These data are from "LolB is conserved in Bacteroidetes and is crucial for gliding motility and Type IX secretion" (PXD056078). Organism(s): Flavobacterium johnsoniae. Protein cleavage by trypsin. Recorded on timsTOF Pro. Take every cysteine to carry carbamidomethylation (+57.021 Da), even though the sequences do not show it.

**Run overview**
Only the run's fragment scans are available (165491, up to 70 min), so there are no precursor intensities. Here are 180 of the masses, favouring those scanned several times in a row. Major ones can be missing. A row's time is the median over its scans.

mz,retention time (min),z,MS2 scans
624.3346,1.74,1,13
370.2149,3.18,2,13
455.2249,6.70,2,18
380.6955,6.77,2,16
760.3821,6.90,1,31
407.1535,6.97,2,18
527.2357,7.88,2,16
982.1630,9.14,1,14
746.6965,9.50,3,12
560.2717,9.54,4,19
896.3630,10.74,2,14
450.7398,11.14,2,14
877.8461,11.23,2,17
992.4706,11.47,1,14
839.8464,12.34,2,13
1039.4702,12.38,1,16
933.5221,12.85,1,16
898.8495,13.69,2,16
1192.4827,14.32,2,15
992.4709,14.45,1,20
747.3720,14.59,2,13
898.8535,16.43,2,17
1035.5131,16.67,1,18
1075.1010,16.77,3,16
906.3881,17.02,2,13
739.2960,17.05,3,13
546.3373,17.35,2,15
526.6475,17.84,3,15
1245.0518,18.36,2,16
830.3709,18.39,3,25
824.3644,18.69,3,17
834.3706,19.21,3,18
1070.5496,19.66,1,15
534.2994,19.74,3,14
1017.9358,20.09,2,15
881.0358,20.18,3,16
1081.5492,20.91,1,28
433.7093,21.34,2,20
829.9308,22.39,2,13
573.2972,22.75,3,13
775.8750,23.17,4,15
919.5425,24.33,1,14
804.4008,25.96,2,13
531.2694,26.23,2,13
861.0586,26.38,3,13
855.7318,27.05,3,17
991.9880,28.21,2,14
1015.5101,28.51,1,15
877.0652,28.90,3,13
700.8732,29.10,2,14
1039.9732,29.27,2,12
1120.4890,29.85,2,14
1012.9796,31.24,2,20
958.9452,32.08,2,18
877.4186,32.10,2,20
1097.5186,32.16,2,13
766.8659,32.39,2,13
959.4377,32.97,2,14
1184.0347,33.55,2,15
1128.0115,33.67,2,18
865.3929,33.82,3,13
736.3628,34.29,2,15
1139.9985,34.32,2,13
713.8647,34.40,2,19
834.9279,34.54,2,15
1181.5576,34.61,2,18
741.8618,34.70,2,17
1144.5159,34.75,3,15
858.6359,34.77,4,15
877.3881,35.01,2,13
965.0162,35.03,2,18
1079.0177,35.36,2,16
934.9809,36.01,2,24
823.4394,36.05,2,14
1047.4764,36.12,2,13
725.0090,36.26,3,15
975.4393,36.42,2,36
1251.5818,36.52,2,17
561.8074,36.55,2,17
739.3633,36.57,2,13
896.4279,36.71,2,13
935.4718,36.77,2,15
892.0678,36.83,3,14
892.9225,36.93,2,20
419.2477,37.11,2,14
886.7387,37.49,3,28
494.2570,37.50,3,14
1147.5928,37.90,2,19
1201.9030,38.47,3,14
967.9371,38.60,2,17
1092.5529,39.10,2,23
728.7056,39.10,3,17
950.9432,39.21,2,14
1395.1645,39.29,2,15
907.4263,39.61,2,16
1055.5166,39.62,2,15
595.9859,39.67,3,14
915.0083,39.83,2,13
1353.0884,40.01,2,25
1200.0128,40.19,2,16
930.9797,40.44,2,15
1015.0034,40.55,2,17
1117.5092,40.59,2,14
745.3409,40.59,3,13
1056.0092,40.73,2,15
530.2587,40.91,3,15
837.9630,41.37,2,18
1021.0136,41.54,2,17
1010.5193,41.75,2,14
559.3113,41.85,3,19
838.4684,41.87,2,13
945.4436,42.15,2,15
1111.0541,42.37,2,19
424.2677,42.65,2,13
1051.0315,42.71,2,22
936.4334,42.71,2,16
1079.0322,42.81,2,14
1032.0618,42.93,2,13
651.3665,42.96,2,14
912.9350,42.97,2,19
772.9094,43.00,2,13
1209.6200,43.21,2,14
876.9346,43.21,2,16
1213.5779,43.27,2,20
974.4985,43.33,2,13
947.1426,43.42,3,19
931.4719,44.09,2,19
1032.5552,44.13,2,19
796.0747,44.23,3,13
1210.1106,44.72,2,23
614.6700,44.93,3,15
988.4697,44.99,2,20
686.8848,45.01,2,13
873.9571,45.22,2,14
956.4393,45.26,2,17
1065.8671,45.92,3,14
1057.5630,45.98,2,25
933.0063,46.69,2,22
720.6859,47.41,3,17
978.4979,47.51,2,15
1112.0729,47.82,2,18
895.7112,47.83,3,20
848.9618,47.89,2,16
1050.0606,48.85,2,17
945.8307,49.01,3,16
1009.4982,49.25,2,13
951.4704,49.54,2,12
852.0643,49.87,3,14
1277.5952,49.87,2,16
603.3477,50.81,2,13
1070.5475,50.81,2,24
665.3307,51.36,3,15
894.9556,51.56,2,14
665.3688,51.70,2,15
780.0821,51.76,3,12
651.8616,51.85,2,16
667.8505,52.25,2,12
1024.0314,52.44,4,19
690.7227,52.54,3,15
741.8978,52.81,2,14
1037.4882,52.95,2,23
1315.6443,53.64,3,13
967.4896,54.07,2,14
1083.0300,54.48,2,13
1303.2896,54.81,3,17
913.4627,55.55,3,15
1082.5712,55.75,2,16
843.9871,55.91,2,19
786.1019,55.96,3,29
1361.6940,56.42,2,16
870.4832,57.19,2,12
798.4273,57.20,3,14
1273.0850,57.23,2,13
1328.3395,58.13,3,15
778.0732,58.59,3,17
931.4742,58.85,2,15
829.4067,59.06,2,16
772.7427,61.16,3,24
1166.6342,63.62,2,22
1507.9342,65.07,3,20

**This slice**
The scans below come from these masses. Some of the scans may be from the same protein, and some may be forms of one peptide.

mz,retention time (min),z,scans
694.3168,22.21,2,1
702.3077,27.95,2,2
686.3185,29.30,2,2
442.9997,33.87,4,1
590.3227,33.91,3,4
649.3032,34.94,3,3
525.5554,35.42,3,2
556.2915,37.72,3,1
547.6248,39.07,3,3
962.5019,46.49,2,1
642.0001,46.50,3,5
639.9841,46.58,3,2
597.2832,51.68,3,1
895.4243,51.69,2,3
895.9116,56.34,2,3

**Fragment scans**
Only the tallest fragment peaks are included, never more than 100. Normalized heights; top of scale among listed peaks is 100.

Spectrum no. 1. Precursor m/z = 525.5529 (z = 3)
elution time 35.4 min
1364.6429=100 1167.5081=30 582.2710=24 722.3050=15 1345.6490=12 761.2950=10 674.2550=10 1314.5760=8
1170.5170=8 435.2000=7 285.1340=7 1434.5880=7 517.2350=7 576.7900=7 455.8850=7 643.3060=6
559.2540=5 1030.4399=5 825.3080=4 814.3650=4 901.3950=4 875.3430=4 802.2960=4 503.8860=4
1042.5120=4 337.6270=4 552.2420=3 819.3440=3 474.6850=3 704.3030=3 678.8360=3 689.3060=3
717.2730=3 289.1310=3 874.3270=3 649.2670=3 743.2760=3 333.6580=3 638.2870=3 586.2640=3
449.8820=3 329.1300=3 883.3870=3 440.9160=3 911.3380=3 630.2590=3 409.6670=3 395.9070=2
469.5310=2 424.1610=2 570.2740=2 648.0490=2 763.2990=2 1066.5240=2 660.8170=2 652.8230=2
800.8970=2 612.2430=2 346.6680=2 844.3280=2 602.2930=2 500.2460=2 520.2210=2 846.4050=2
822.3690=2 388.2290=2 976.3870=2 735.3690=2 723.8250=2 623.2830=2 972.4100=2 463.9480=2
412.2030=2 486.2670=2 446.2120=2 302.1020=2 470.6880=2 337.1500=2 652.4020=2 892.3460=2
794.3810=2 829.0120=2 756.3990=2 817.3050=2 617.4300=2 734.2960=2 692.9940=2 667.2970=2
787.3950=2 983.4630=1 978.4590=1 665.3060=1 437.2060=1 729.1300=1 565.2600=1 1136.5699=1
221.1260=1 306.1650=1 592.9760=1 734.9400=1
Proposed peptide: MEFHESMTFEMR
Estimated confidence: 99%
Protein: Kdo domain containing protein (SAMN05444388_105263, A0A1M5P7I4)
Labelled peaks: y2-NH3 = 289.1310, y2 = 306.1650, y5-NH3(2+) = 333.6580, y3 = 435.2000, y4 = 582.2710, y10-NH3(2+) = 649.2670, y5-H2O = 665.3060, b5 = 674.2550, y11(2+) = 722.3050, b6-H2O = 743.2760, b6 = 761.2950, y6 = 814.3650, b7-H2O = 874.3270, y7-H2O = 883.3870, b7 = 892.3460, y7 = 901.3950, y8 = 1030.4399, y9 = 1167.5081, y10 = 1314.5760

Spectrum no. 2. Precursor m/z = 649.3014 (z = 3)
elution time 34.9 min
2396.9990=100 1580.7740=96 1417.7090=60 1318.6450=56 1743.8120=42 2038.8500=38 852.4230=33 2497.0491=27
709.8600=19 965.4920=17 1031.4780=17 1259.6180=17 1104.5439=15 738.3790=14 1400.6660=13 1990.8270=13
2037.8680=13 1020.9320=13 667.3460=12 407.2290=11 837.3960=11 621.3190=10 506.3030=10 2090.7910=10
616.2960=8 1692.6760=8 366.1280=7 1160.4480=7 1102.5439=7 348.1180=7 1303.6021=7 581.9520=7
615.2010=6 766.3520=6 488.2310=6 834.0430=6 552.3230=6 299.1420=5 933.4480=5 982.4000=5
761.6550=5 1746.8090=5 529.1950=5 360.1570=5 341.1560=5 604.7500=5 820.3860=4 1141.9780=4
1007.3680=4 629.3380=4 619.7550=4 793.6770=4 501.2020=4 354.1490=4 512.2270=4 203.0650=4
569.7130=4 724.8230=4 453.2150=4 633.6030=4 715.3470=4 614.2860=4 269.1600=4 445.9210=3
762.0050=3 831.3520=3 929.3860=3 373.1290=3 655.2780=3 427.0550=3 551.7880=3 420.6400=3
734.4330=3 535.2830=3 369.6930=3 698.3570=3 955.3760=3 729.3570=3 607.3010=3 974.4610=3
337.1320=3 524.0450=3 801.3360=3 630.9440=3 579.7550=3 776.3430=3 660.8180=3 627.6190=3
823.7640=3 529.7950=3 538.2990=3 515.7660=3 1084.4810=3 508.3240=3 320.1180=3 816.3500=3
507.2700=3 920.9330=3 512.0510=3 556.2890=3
Proposed peptide: DSYYVSEHLNADLTYR
Estimated confidence: 99%
Protein: Kdo domain containing protein (SAMN05444388_105263, A0A1M5P7I4)
Labelled peaks: b2 = 203.0650, b3-H2O = 348.1180, b3 = 366.1280, y6(2+) = 369.6930, a4 = 501.2020, b4 = 529.1950, y4-NH3 = 535.2830, y9(2+) = 551.7880, y4 = 552.3230, y14(3+) = 581.9520, y10-H2O(2+) = 607.3010, y10(2+) = 616.2960, y5 = 667.3460, y6 = 738.3790, y7 = 852.4230, y8 = 965.4920, y9 = 1102.5439, y11 = 1318.6450, y12-NH3 = 1400.6660, y12 = 1417.7090, y13 = 1580.7740, y14 = 1743.8120
Further peaks fit a co-eluting peptide: VVNDKPDFECMVEGHTDDVPYK, charge 4, m/z 649.30; its peaks: y3 = 407.2290, y7 = 837.3960, y8 = 974.4610, y9 = 1031.4780, y17 = 2038.8500

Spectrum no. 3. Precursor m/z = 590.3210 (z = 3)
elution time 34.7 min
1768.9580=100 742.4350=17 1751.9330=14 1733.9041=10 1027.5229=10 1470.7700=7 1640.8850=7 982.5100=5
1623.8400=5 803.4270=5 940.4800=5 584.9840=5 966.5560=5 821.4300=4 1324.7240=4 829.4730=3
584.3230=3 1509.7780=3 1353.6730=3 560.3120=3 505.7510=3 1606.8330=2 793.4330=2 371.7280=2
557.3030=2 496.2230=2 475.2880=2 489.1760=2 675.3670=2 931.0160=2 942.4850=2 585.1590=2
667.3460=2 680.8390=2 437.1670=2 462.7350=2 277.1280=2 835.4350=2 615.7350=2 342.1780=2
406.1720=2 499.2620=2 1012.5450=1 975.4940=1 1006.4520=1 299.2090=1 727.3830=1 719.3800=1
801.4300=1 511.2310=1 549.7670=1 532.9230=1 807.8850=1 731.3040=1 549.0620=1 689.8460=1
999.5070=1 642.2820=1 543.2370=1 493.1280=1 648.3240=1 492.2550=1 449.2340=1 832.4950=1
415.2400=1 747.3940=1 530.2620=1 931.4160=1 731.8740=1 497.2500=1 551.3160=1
Proposed peptide: KGIEFLDHSPGNTLIK
Estimated confidence: 65%
Protein: Kdo domain containing protein (SAMN05444388_105263, A0A1M5P7I4), if the peptide is right
Labelled peaks: b3 = 299.2090, y7(2+) = 371.7280, y8(2+) = 415.2400, b9-NH3(2+) = 505.7510, b5-H2O = 557.3030, p-H2O(3+) = 584.3230, b12(2+) = 648.3240, b13-H2O(2+) = 689.8460, y13-NH3(2+) = 727.3830, y7 = 742.4350, b7 = 803.4270, y8 = 829.4730, b8 = 940.4800, y9 = 966.5560, b9 = 1027.5229, y13 = 1470.7700, b14 = 1509.7780, y15-NH3 = 1623.8400, y15 = 1640.8850, p = 1768.9580

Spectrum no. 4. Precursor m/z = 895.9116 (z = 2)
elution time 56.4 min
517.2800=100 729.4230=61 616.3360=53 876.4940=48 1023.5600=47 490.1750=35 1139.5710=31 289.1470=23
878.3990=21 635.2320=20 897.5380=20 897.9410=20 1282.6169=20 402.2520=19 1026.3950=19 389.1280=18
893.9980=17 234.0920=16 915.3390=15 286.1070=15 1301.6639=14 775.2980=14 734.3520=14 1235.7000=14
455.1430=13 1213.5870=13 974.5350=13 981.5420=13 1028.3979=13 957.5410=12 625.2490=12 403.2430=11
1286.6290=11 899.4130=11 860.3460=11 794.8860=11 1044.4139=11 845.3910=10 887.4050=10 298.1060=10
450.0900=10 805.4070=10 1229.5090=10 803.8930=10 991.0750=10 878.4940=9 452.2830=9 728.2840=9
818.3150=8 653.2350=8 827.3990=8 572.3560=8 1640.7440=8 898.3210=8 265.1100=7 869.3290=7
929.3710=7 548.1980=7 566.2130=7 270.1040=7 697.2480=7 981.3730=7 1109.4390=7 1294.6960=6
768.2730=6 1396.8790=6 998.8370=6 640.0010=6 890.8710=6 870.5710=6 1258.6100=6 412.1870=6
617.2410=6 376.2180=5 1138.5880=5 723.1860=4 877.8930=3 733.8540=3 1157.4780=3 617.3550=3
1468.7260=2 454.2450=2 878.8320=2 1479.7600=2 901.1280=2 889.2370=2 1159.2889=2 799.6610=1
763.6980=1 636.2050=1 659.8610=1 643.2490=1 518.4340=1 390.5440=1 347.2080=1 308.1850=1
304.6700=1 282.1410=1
Proposed peptide: N[+0.9840]SEGTYDFFLVDLNR
Estimated confidence: 99%
Protein: Kdo domain containing protein (SAMN05444388_105263, A0A1M5P7I4)
Labelled peaks: b4 = 389.1280, y3 = 402.2520, b5 = 490.1750, y4 = 517.2800, y5 = 616.3360, a6 = 625.2490, b6-H2O = 635.2320, b6-NH3 = 636.2050, b6 = 653.2350, y6 = 729.4230, b7 = 768.2730, y13(2+) = 794.8860, y7 = 876.4940, p-NH3(2+) = 887.4050, b8-NH3 = 898.3210, b8 = 915.3390, y8 = 1023.5600, b9-H2O = 1044.4139, y9 = 1138.5880, b10-H2O = 1157.4780, y10 = 1301.6639

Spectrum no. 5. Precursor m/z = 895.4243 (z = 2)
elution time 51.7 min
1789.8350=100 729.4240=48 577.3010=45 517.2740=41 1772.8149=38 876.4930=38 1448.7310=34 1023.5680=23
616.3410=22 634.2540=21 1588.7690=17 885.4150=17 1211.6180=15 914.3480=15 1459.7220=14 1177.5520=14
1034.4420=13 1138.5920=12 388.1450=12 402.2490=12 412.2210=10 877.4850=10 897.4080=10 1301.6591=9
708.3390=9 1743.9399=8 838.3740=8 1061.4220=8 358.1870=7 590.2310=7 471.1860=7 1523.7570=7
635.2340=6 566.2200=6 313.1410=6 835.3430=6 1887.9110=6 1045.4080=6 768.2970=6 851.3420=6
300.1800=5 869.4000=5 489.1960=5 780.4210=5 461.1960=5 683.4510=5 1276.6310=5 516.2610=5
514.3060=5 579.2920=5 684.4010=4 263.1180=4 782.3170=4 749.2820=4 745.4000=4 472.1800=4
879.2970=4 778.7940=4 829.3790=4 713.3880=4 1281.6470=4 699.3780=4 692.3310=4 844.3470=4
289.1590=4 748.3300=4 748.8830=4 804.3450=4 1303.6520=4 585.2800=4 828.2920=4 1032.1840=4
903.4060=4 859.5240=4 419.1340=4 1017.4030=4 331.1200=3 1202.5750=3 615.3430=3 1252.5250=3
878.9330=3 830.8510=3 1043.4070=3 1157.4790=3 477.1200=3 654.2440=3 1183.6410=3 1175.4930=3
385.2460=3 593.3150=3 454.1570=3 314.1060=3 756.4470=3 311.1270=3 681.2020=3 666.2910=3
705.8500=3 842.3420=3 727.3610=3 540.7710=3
Compared with scan 4, this peptide measures about 0.97 Da lighter. Shared peaks include that scan's y3, y4, y5, y6, y7, y8, y9 and y10. Shifted by that mass: scan 4's b4 to 388.1450, b5 to 489.1960, b8 to 914.3480.
Proposed peptide: NSEGTYDFFLVDLNR
Estimated confidence: 99%
Protein: Kdo domain containing protein (SAMN05444388_105263, A0A1M5P7I4)
Labelled peaks: y2 = 289.1590, b3 = 331.1200, b4 = 388.1450, y3 = 402.2490, a5 = 461.1960, b5-H2O = 471.1860, b5 = 489.1960, y4 = 517.2740, y5 = 616.3410, b6-H2O = 634.2540, b6-NH3 = 635.2340, y6 = 729.4240, b7-H2O = 749.2820, y7 = 876.4930, b8 = 914.3480, y8 = 1023.5680, b9-H2O = 1043.4070, b9 = 1061.4220, y9 = 1138.5920, b10-NH3 = 1157.4790, y10 = 1301.6591, y12 = 1459.7220, y13 = 1588.7690, p = 1789.8350

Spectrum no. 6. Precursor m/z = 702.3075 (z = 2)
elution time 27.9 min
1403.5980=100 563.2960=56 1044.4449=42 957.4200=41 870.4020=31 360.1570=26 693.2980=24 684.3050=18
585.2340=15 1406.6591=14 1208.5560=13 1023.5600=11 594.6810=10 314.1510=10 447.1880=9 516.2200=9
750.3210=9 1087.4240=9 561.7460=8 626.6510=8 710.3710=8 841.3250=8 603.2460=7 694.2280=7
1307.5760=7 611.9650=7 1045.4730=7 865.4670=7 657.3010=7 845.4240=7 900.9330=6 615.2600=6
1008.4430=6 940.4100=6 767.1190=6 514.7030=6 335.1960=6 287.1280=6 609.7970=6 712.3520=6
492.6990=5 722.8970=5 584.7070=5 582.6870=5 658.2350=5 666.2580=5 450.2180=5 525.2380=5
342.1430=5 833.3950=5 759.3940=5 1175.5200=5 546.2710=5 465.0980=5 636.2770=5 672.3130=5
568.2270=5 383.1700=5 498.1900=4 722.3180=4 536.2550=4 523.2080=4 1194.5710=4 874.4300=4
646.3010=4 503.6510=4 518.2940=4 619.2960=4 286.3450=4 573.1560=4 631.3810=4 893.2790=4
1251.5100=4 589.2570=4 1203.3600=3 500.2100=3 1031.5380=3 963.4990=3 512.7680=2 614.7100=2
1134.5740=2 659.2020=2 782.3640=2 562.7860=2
Proposed peptide: EM[+15.9949]VAVM[+15.9949]SNEYAK
Estimated confidence: 60%
Protein: Kdo domain containing protein (SAMN05444388_105263, A0A1M5P7I4), if the peptide is right
Labelled peaks: b4 = 447.1880, b6 = 693.2980, y7-NH3 = 841.3250, y8-NH3 = 940.4100, y8 = 957.4200

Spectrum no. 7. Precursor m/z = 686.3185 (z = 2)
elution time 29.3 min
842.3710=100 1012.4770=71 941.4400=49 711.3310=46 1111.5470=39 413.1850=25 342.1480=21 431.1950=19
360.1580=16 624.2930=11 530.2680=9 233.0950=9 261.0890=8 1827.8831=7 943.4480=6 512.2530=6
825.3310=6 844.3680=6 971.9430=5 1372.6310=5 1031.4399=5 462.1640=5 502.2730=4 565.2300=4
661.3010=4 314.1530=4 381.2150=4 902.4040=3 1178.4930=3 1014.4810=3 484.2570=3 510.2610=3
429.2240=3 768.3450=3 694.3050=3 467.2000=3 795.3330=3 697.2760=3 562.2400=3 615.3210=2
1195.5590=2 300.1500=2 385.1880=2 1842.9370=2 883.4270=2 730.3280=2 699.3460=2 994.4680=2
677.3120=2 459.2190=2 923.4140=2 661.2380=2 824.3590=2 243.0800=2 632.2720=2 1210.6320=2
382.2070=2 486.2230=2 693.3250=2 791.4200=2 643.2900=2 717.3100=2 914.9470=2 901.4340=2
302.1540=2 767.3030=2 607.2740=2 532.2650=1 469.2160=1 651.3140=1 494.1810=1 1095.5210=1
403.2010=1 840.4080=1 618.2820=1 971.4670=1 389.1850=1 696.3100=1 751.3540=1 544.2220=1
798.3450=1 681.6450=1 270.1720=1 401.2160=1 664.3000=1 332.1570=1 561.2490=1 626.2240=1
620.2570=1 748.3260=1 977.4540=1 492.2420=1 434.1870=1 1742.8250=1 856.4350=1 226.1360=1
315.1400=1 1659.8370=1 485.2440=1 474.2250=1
Proposed peptide: EMVAVMSNEYAK
Estimated confidence: 99%
Protein: Kdo domain containing protein (SAMN05444388_105263, A0A1M5P7I4)
Labelled peaks: a2 = 233.0950, b2-H2O = 243.0800, b2 = 261.0890, internal MVA = 302.1540, b3-H2O = 342.1480, b3 = 360.1580, y3 = 381.2150, internal AVMS = 389.1850, a4 = 403.2010, b4-H2O = 413.1850, b4 = 431.1950, internal MSNE = 462.1640, y4-H2O = 492.2420, a5 = 502.2730, y4 = 510.2610, b5-H2O = 512.2530, b5 = 530.2680, y5-NH3 = 607.2740, y5 = 624.2930, b6-H2O = 643.2900, b6 = 661.3010, p-H2O(2+) = 677.3120, y6-H2O = 693.3250, y6-NH3 = 694.3050, y6 = 711.3310, b7-H2O = 730.3280, b7 = 748.3260, y7-H2O = 824.3590, y7-NH3 = 825.3310, y7 = 842.3710, b8-H2O = 844.3680, y8-H2O = 923.4140, y8 = 941.4400, y9-H2O = 994.4680, y9 = 1012.4770, y10 = 1111.5470

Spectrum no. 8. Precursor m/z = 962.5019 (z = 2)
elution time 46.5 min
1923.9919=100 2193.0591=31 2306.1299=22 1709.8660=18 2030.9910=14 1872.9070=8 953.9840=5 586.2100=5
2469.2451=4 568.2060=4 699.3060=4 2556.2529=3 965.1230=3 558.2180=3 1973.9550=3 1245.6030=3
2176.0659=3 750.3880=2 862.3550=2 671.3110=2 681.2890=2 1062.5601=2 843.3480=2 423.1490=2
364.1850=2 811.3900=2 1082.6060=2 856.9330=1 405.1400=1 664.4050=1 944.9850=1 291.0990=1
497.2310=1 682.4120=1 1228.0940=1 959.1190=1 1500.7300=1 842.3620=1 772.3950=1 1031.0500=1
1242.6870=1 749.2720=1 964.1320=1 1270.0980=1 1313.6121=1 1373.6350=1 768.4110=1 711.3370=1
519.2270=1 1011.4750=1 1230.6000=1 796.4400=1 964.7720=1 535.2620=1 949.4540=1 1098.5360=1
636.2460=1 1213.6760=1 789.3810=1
Relative to scan 7, the neutral mass is about 552.37 Da heavier. Recurring here: scan 7's y6 and y7. Moved by the same mass: that scan's b6 to 1213.6760 (b11 here).
Proposed peptide: LTPLKEMVAVMSNEYAK
Estimated confidence: 90%
Protein: Kdo domain containing protein (SAMN05444388_105263, A0A1M5P7I4)
Labelled peaks: y3-NH3 = 364.1850, b6-H2O = 664.4050, b6 = 682.4120, y6 = 711.3370, b14(2+) = 772.3950, b7-NH3 = 796.4400, y7 = 842.3620, p-NH3(2+) = 953.9840, b11 = 1213.6760, y15 = 1709.8660, p = 1923.9919

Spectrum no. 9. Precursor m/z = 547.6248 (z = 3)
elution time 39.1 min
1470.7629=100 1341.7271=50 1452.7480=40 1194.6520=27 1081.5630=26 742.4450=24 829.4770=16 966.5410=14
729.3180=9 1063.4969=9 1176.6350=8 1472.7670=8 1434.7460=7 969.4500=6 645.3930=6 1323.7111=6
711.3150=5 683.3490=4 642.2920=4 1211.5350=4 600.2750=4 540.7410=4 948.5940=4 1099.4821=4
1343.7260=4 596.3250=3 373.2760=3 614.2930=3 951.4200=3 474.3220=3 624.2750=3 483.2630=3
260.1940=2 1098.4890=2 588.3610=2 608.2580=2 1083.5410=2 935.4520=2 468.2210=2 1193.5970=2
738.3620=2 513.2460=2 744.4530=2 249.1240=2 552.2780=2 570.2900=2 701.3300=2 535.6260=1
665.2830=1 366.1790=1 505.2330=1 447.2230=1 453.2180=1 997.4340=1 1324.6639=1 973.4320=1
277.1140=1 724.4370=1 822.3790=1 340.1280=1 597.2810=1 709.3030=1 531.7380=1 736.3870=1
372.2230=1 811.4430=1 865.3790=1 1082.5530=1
Proposed peptide: GIEFLDHSPGNTLIK
Estimated confidence: 99%
Protein: Kdo domain containing protein (SAMN05444388_105263, A0A1M5P7I4)
Labelled peaks: y2 = 260.1940, internal LDH = 366.1790, y3 = 373.2760, b4 = 447.2230, y4 = 474.3220, internal FLDH = 513.2460, y5 = 588.3610, y6 = 645.3930, y7-H2O = 724.4370, y7 = 742.4450, y8 = 829.4770, y9 = 966.5410, y10 = 1081.5630, y11-H2O = 1176.6350, y11 = 1194.6520, y12-H2O = 1323.7111, y12-NH3 = 1324.6639, y12 = 1341.7271, y13-H2O = 1452.7480, y13 = 1470.7629

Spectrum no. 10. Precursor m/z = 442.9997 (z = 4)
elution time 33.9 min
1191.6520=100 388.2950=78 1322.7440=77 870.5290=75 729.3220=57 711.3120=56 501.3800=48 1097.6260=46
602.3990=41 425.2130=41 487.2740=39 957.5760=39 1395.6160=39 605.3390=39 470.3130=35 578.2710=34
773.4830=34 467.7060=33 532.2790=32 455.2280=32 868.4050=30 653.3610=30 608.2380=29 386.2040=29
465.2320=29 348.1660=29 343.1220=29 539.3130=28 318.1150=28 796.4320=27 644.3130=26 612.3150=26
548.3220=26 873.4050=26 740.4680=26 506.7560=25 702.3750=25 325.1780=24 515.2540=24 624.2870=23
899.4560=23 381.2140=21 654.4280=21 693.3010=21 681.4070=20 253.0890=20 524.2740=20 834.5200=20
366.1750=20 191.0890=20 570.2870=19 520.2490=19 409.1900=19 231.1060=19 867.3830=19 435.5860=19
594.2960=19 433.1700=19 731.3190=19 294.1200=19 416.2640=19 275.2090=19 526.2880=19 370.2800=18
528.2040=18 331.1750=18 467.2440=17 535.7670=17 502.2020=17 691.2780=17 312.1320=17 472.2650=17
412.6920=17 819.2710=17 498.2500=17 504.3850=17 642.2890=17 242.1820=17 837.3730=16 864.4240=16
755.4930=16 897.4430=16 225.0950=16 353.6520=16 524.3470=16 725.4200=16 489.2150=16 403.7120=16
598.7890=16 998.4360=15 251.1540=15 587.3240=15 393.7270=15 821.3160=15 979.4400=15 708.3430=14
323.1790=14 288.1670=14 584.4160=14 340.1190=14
Proposed peptide: GIEFLDHSPGNTLIKK
Estimated confidence: 90%
Protein: Kdo domain containing protein (SAMN05444388_105263, A0A1M5P7I4)
Labelled peaks: y2 = 275.2090, y3-H2O = 370.2800, internal GNTL = 386.2040, y3 = 388.2950, y4 = 501.3800, y10-NH3(2+) = 539.3130, y5-H2O = 584.4160, y11(2+) = 605.3390, y12-NH3(2+) = 653.3610, y7 = 773.4830, y8 = 870.5290, y9 = 957.5760, y11-H2O = 1191.6520, y12 = 1322.7440

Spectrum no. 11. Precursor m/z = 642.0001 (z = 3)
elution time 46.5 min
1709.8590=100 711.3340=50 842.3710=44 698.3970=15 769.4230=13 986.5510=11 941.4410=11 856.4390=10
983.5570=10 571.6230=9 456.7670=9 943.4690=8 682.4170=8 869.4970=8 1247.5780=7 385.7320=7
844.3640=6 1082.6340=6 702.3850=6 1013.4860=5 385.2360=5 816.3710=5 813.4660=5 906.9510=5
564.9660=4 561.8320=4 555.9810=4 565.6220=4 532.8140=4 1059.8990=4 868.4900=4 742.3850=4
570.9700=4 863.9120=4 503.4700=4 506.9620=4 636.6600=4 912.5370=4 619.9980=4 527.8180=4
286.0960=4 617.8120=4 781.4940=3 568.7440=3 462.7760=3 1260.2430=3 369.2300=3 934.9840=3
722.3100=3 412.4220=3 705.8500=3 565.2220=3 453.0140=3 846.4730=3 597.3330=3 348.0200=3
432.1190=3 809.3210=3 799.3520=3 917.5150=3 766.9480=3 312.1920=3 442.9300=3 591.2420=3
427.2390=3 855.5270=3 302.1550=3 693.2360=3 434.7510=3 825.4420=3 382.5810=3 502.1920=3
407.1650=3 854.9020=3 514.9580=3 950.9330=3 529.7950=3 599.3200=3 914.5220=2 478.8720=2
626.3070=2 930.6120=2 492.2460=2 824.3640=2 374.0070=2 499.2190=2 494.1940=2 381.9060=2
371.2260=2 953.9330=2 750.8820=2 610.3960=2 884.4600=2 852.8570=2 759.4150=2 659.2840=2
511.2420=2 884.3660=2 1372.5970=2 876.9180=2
Same neutral mass as scan 8, at another charge and at about the same time. Shared peaks include scan 8's b6, y6, y7 and y15.
Proposed peptide: LTPLKEMVAVMSNEYAK
Estimated confidence: 99%
Protein: Kdo domain containing protein (SAMN05444388_105263, A0A1M5P7I4)
Labelled peaks: internal MVA = 302.1550, b3 = 312.1920, b8(2+) = 456.7670, y4-H2O = 492.2460, internal SNEY = 494.1940, b10-H2O(2+) = 532.8140, b6 = 682.4170, internal PLKEMV = 698.3970, y6 = 711.3340, b7 = 813.4660, y7-H2O = 824.3640, y7 = 842.3710, b8 = 912.5370, y8 = 941.4410, b9 = 983.5570, b10 = 1082.6340, y15 = 1709.8590

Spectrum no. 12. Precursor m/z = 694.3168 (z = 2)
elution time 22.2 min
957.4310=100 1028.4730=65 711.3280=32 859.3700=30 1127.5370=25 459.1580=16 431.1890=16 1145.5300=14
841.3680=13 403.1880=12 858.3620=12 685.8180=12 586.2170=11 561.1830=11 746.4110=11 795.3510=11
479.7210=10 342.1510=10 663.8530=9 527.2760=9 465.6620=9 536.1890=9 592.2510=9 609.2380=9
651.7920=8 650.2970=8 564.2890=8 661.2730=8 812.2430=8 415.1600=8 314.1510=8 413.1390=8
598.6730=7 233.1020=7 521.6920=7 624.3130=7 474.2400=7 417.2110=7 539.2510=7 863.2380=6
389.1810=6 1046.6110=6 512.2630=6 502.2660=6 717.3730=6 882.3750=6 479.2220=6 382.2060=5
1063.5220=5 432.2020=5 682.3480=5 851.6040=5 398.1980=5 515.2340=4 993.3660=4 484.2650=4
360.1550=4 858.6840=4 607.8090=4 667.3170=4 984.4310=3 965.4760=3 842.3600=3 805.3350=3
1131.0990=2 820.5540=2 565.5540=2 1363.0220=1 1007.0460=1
Relative to scan 7, this peptide measures about 16.00 Da heavier. Shared peaks include scan 7's b3, b4 and y6. Moved by the same mass: that scan's y7 to 858.3620, y8 to 957.4310, y9 to 1028.4730, y10 to 1127.5370.
Proposed peptide: EMVAVM[+15.9949]SNEYAK
Estimated confidence: 90%
Protein: Kdo domain containing protein (SAMN05444388_105263, A0A1M5P7I4)
Labelled peaks: b3-H2O = 342.1510, b3 = 360.1550, b4 = 431.1890, y8(2+) = 479.2220, y6 = 711.3280, y7 = 858.3620, y8 = 957.4310, y9 = 1028.4730, y10 = 1127.5370

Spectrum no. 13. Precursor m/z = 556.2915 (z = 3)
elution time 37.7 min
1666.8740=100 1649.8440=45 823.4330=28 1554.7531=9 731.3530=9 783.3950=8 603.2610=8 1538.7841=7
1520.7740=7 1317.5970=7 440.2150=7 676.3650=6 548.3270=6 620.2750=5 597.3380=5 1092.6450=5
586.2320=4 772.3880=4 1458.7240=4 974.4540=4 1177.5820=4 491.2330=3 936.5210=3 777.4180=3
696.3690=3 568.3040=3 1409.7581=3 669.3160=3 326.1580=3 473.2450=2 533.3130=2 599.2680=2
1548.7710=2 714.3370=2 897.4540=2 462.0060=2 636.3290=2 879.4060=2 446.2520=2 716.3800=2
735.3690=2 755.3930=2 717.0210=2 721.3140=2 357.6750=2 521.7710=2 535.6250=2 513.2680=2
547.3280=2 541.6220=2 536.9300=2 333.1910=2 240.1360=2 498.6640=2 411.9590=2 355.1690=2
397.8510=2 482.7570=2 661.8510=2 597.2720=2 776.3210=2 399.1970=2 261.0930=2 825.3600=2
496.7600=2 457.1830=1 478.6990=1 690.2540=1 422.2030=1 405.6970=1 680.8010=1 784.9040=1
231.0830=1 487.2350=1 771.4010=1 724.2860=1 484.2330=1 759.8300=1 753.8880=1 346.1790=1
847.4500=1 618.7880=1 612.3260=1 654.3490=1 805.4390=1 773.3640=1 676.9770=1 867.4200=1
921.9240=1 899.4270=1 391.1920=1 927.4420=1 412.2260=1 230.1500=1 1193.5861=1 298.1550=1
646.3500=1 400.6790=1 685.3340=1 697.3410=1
Proposed peptide: KESEEKIFETLWK
Estimated confidence: 99%
Protein: Kdo domain containing protein (SAMN05444388_105263, A0A1M5P7I4)
Labelled peaks: a2 = 230.1500, b2-H2O = 240.1360, y2 = 333.1910, b6-NH3(2+) = 357.6750, y6(2+) = 412.2260, y4 = 547.3280, b5-NH3 = 586.2320, y9(2+) = 597.3380, b5 = 603.2610, y10(2+) = 661.8510, y5 = 676.3650, y11-H2O(2+) = 696.3690, b6-NH3 = 714.3370, b6 = 731.3530, y6-H2O = 805.4390, y6 = 823.4330, y7 = 936.5210, y11 = 1409.7581, b12 = 1520.7740, y12 = 1538.7841, p = 1666.8740

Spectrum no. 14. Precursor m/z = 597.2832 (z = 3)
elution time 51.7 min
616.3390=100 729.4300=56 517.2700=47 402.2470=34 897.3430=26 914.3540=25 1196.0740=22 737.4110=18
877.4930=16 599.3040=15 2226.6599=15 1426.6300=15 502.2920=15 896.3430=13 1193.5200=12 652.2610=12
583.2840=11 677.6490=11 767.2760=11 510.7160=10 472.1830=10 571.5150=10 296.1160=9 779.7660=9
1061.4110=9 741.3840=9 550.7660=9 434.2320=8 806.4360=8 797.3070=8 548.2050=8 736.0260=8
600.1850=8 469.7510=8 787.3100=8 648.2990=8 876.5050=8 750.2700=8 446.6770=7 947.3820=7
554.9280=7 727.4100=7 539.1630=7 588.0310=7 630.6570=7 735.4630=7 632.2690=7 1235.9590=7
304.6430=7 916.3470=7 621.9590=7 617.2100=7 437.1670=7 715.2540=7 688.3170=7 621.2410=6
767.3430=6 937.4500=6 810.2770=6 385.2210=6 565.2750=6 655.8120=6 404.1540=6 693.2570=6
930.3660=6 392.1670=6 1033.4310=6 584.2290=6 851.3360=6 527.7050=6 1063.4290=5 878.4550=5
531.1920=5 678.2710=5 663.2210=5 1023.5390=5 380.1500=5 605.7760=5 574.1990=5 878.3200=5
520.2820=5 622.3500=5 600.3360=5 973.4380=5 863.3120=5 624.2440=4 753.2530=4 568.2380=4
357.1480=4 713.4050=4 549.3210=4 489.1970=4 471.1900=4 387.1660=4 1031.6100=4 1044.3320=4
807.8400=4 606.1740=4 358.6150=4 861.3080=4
Same neutral mass as scan 5, at another charge and at about the same time. Recurring here: scan 5's b5, b8, b9, y3, y4, y5, y6 and y7.
Proposed peptide: NSEGTYDFFLVDLNR
Estimated confidence: 99%
Protein: Kdo domain containing protein (SAMN05444388_105263, A0A1M5P7I4)
Labelled peaks: y3-NH3 = 385.2210, y3 = 402.2470, internal GTYD = 437.1670, b5-H2O = 471.1900, b5 = 489.1970, y4 = 517.2700, y5-NH3 = 599.3040, y5 = 616.3390, b6 = 652.2610, y6 = 729.4300, b7-NH3 = 750.2700, b7 = 767.2760, y7 = 876.5050, b8-H2O = 896.3430, b8-NH3 = 897.3430, b8 = 914.3540, a9 = 1033.4310, b9 = 1061.4110

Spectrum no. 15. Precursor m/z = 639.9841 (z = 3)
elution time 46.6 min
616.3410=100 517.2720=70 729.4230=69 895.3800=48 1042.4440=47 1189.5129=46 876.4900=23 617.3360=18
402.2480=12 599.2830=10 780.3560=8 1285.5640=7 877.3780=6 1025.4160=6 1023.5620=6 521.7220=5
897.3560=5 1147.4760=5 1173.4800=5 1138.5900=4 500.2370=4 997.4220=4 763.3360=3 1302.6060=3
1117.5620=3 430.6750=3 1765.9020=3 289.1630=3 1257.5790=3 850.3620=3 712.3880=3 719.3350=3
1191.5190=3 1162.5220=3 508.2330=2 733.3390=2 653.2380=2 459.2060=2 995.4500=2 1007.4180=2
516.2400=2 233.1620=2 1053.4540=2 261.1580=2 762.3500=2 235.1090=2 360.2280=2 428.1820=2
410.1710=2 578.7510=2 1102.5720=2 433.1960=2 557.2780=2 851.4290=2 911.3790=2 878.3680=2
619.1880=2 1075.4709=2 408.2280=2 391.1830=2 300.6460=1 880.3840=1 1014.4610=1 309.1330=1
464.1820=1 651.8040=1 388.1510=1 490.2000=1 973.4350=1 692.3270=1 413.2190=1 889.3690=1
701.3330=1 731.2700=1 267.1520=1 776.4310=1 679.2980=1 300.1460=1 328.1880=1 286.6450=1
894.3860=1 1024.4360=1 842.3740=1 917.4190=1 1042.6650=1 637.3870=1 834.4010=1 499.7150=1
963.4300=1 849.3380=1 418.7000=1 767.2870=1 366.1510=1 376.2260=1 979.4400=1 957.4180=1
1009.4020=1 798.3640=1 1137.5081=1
Relative to scan 5, the neutral mass is about 128.10 Da heavier. Shared peaks include that scan's y2, y3, y4, y5, y6, y7, y8 and y9. Shifted by that mass: that scan's b4 to 516.2400 (b5 here), b8 to 1042.4440 (b9 here), b9 to 1189.5129 (b10 here).
Proposed peptide: KNSEGTYDFFLVDLNR
Estimated confidence: 99%
Protein: Kdo domain containing protein (SAMN05444388_105263, A0A1M5P7I4)
Labelled peaks: internal FL = 261.1580, y2 = 289.1630, b6-H2O(2+) = 300.1460, internal LVD = 328.1880, internal FLV = 360.2280, y3 = 402.2480, internal FFL = 408.2280, internal DFF = 410.1710, y4-NH3 = 500.2370, b5 = 516.2400, y4 = 517.2720, b9(2+) = 521.7220, b6-H2O = 599.2830, y5 = 616.3410, b11(2+) = 651.8040, b12-H2O(2+) = 692.3270, b12(2+) = 701.3330, y6-NH3 = 712.3880, y6 = 729.4230, b7-H2O = 762.3500, b7-NH3 = 763.3360, b7 = 780.3560, y7 = 876.4900, b8-H2O = 877.3780, b8-NH3 = 878.3680, b8 = 895.3800, y8 = 1023.5620, b9-H2O = 1024.4360, b9-NH3 = 1025.4160, b9 = 1042.4440, y9 = 1138.5900, b10 = 1189.5129, b11-NH3 = 1285.5640, b11 = 1302.6060

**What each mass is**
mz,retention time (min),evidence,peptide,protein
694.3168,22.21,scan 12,EMVAVM[+15.9949]SNEYAK,Kdo domain containing protein (A0A1M5P7I4)
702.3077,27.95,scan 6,EM[+15.9949]VAVM[+15.9949]SNEYAK (uncertain),"Kdo domain containing protein (A0A1M5P7I4), if the peptide is right"
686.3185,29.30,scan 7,EMVAVMSNEYAK,Kdo domain containing protein (A0A1M5P7I4)
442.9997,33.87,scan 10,GIEFLDHSPGNTLIKK,Kdo domain containing protein (A0A1M5P7I4)
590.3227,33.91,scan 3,KGIEFLDHSPGNTLIK (uncertain),"Kdo domain containing protein (A0A1M5P7I4), if the peptide is right"
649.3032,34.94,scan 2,DSYYVSEHLNADLTYR,Kdo domain containing protein (A0A1M5P7I4)
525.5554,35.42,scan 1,MEFHESMTFEMR,Kdo domain containing protein (A0A1M5P7I4)
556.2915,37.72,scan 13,KESEEKIFETLWK,Kdo domain containing protein (A0A1M5P7I4)
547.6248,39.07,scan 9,GIEFLDHSPGNTLIK,Kdo domain containing protein (A0A1M5P7I4)
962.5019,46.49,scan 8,LTPLKEMVAVMSNEYAK,Kdo domain containing protein (A0A1M5P7I4)
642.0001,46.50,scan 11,LTPLKEMVAVMSNEYAK,Kdo domain containing protein (A0A1M5P7I4)
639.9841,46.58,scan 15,KNSEGTYDFFLVDLNR,Kdo domain containing protein (A0A1M5P7I4)
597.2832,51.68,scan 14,NSEGTYDFFLVDLNR,Kdo domain containing protein (A0A1M5P7I4)
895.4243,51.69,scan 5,NSEGTYDFFLVDLNR,Kdo domain containing protein (A0A1M5P7I4)
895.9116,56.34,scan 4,N[+0.9840]SEGTYDFFLVDLNR,Kdo domain containing protein (A0A1M5P7I4)

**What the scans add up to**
- Scans 1, 2, 4, 5, 7, 8, 9, 10, 11, 12, 13, 14 and 15: 9 peptides of Kdo domain containing protein (SAMN05444388_105263, A0A1M5P7I4). These scans cover residues 106-121, 150-192, 199-215 and 219-231 of its 255 residues. Scans 3 and 6 may belong here too.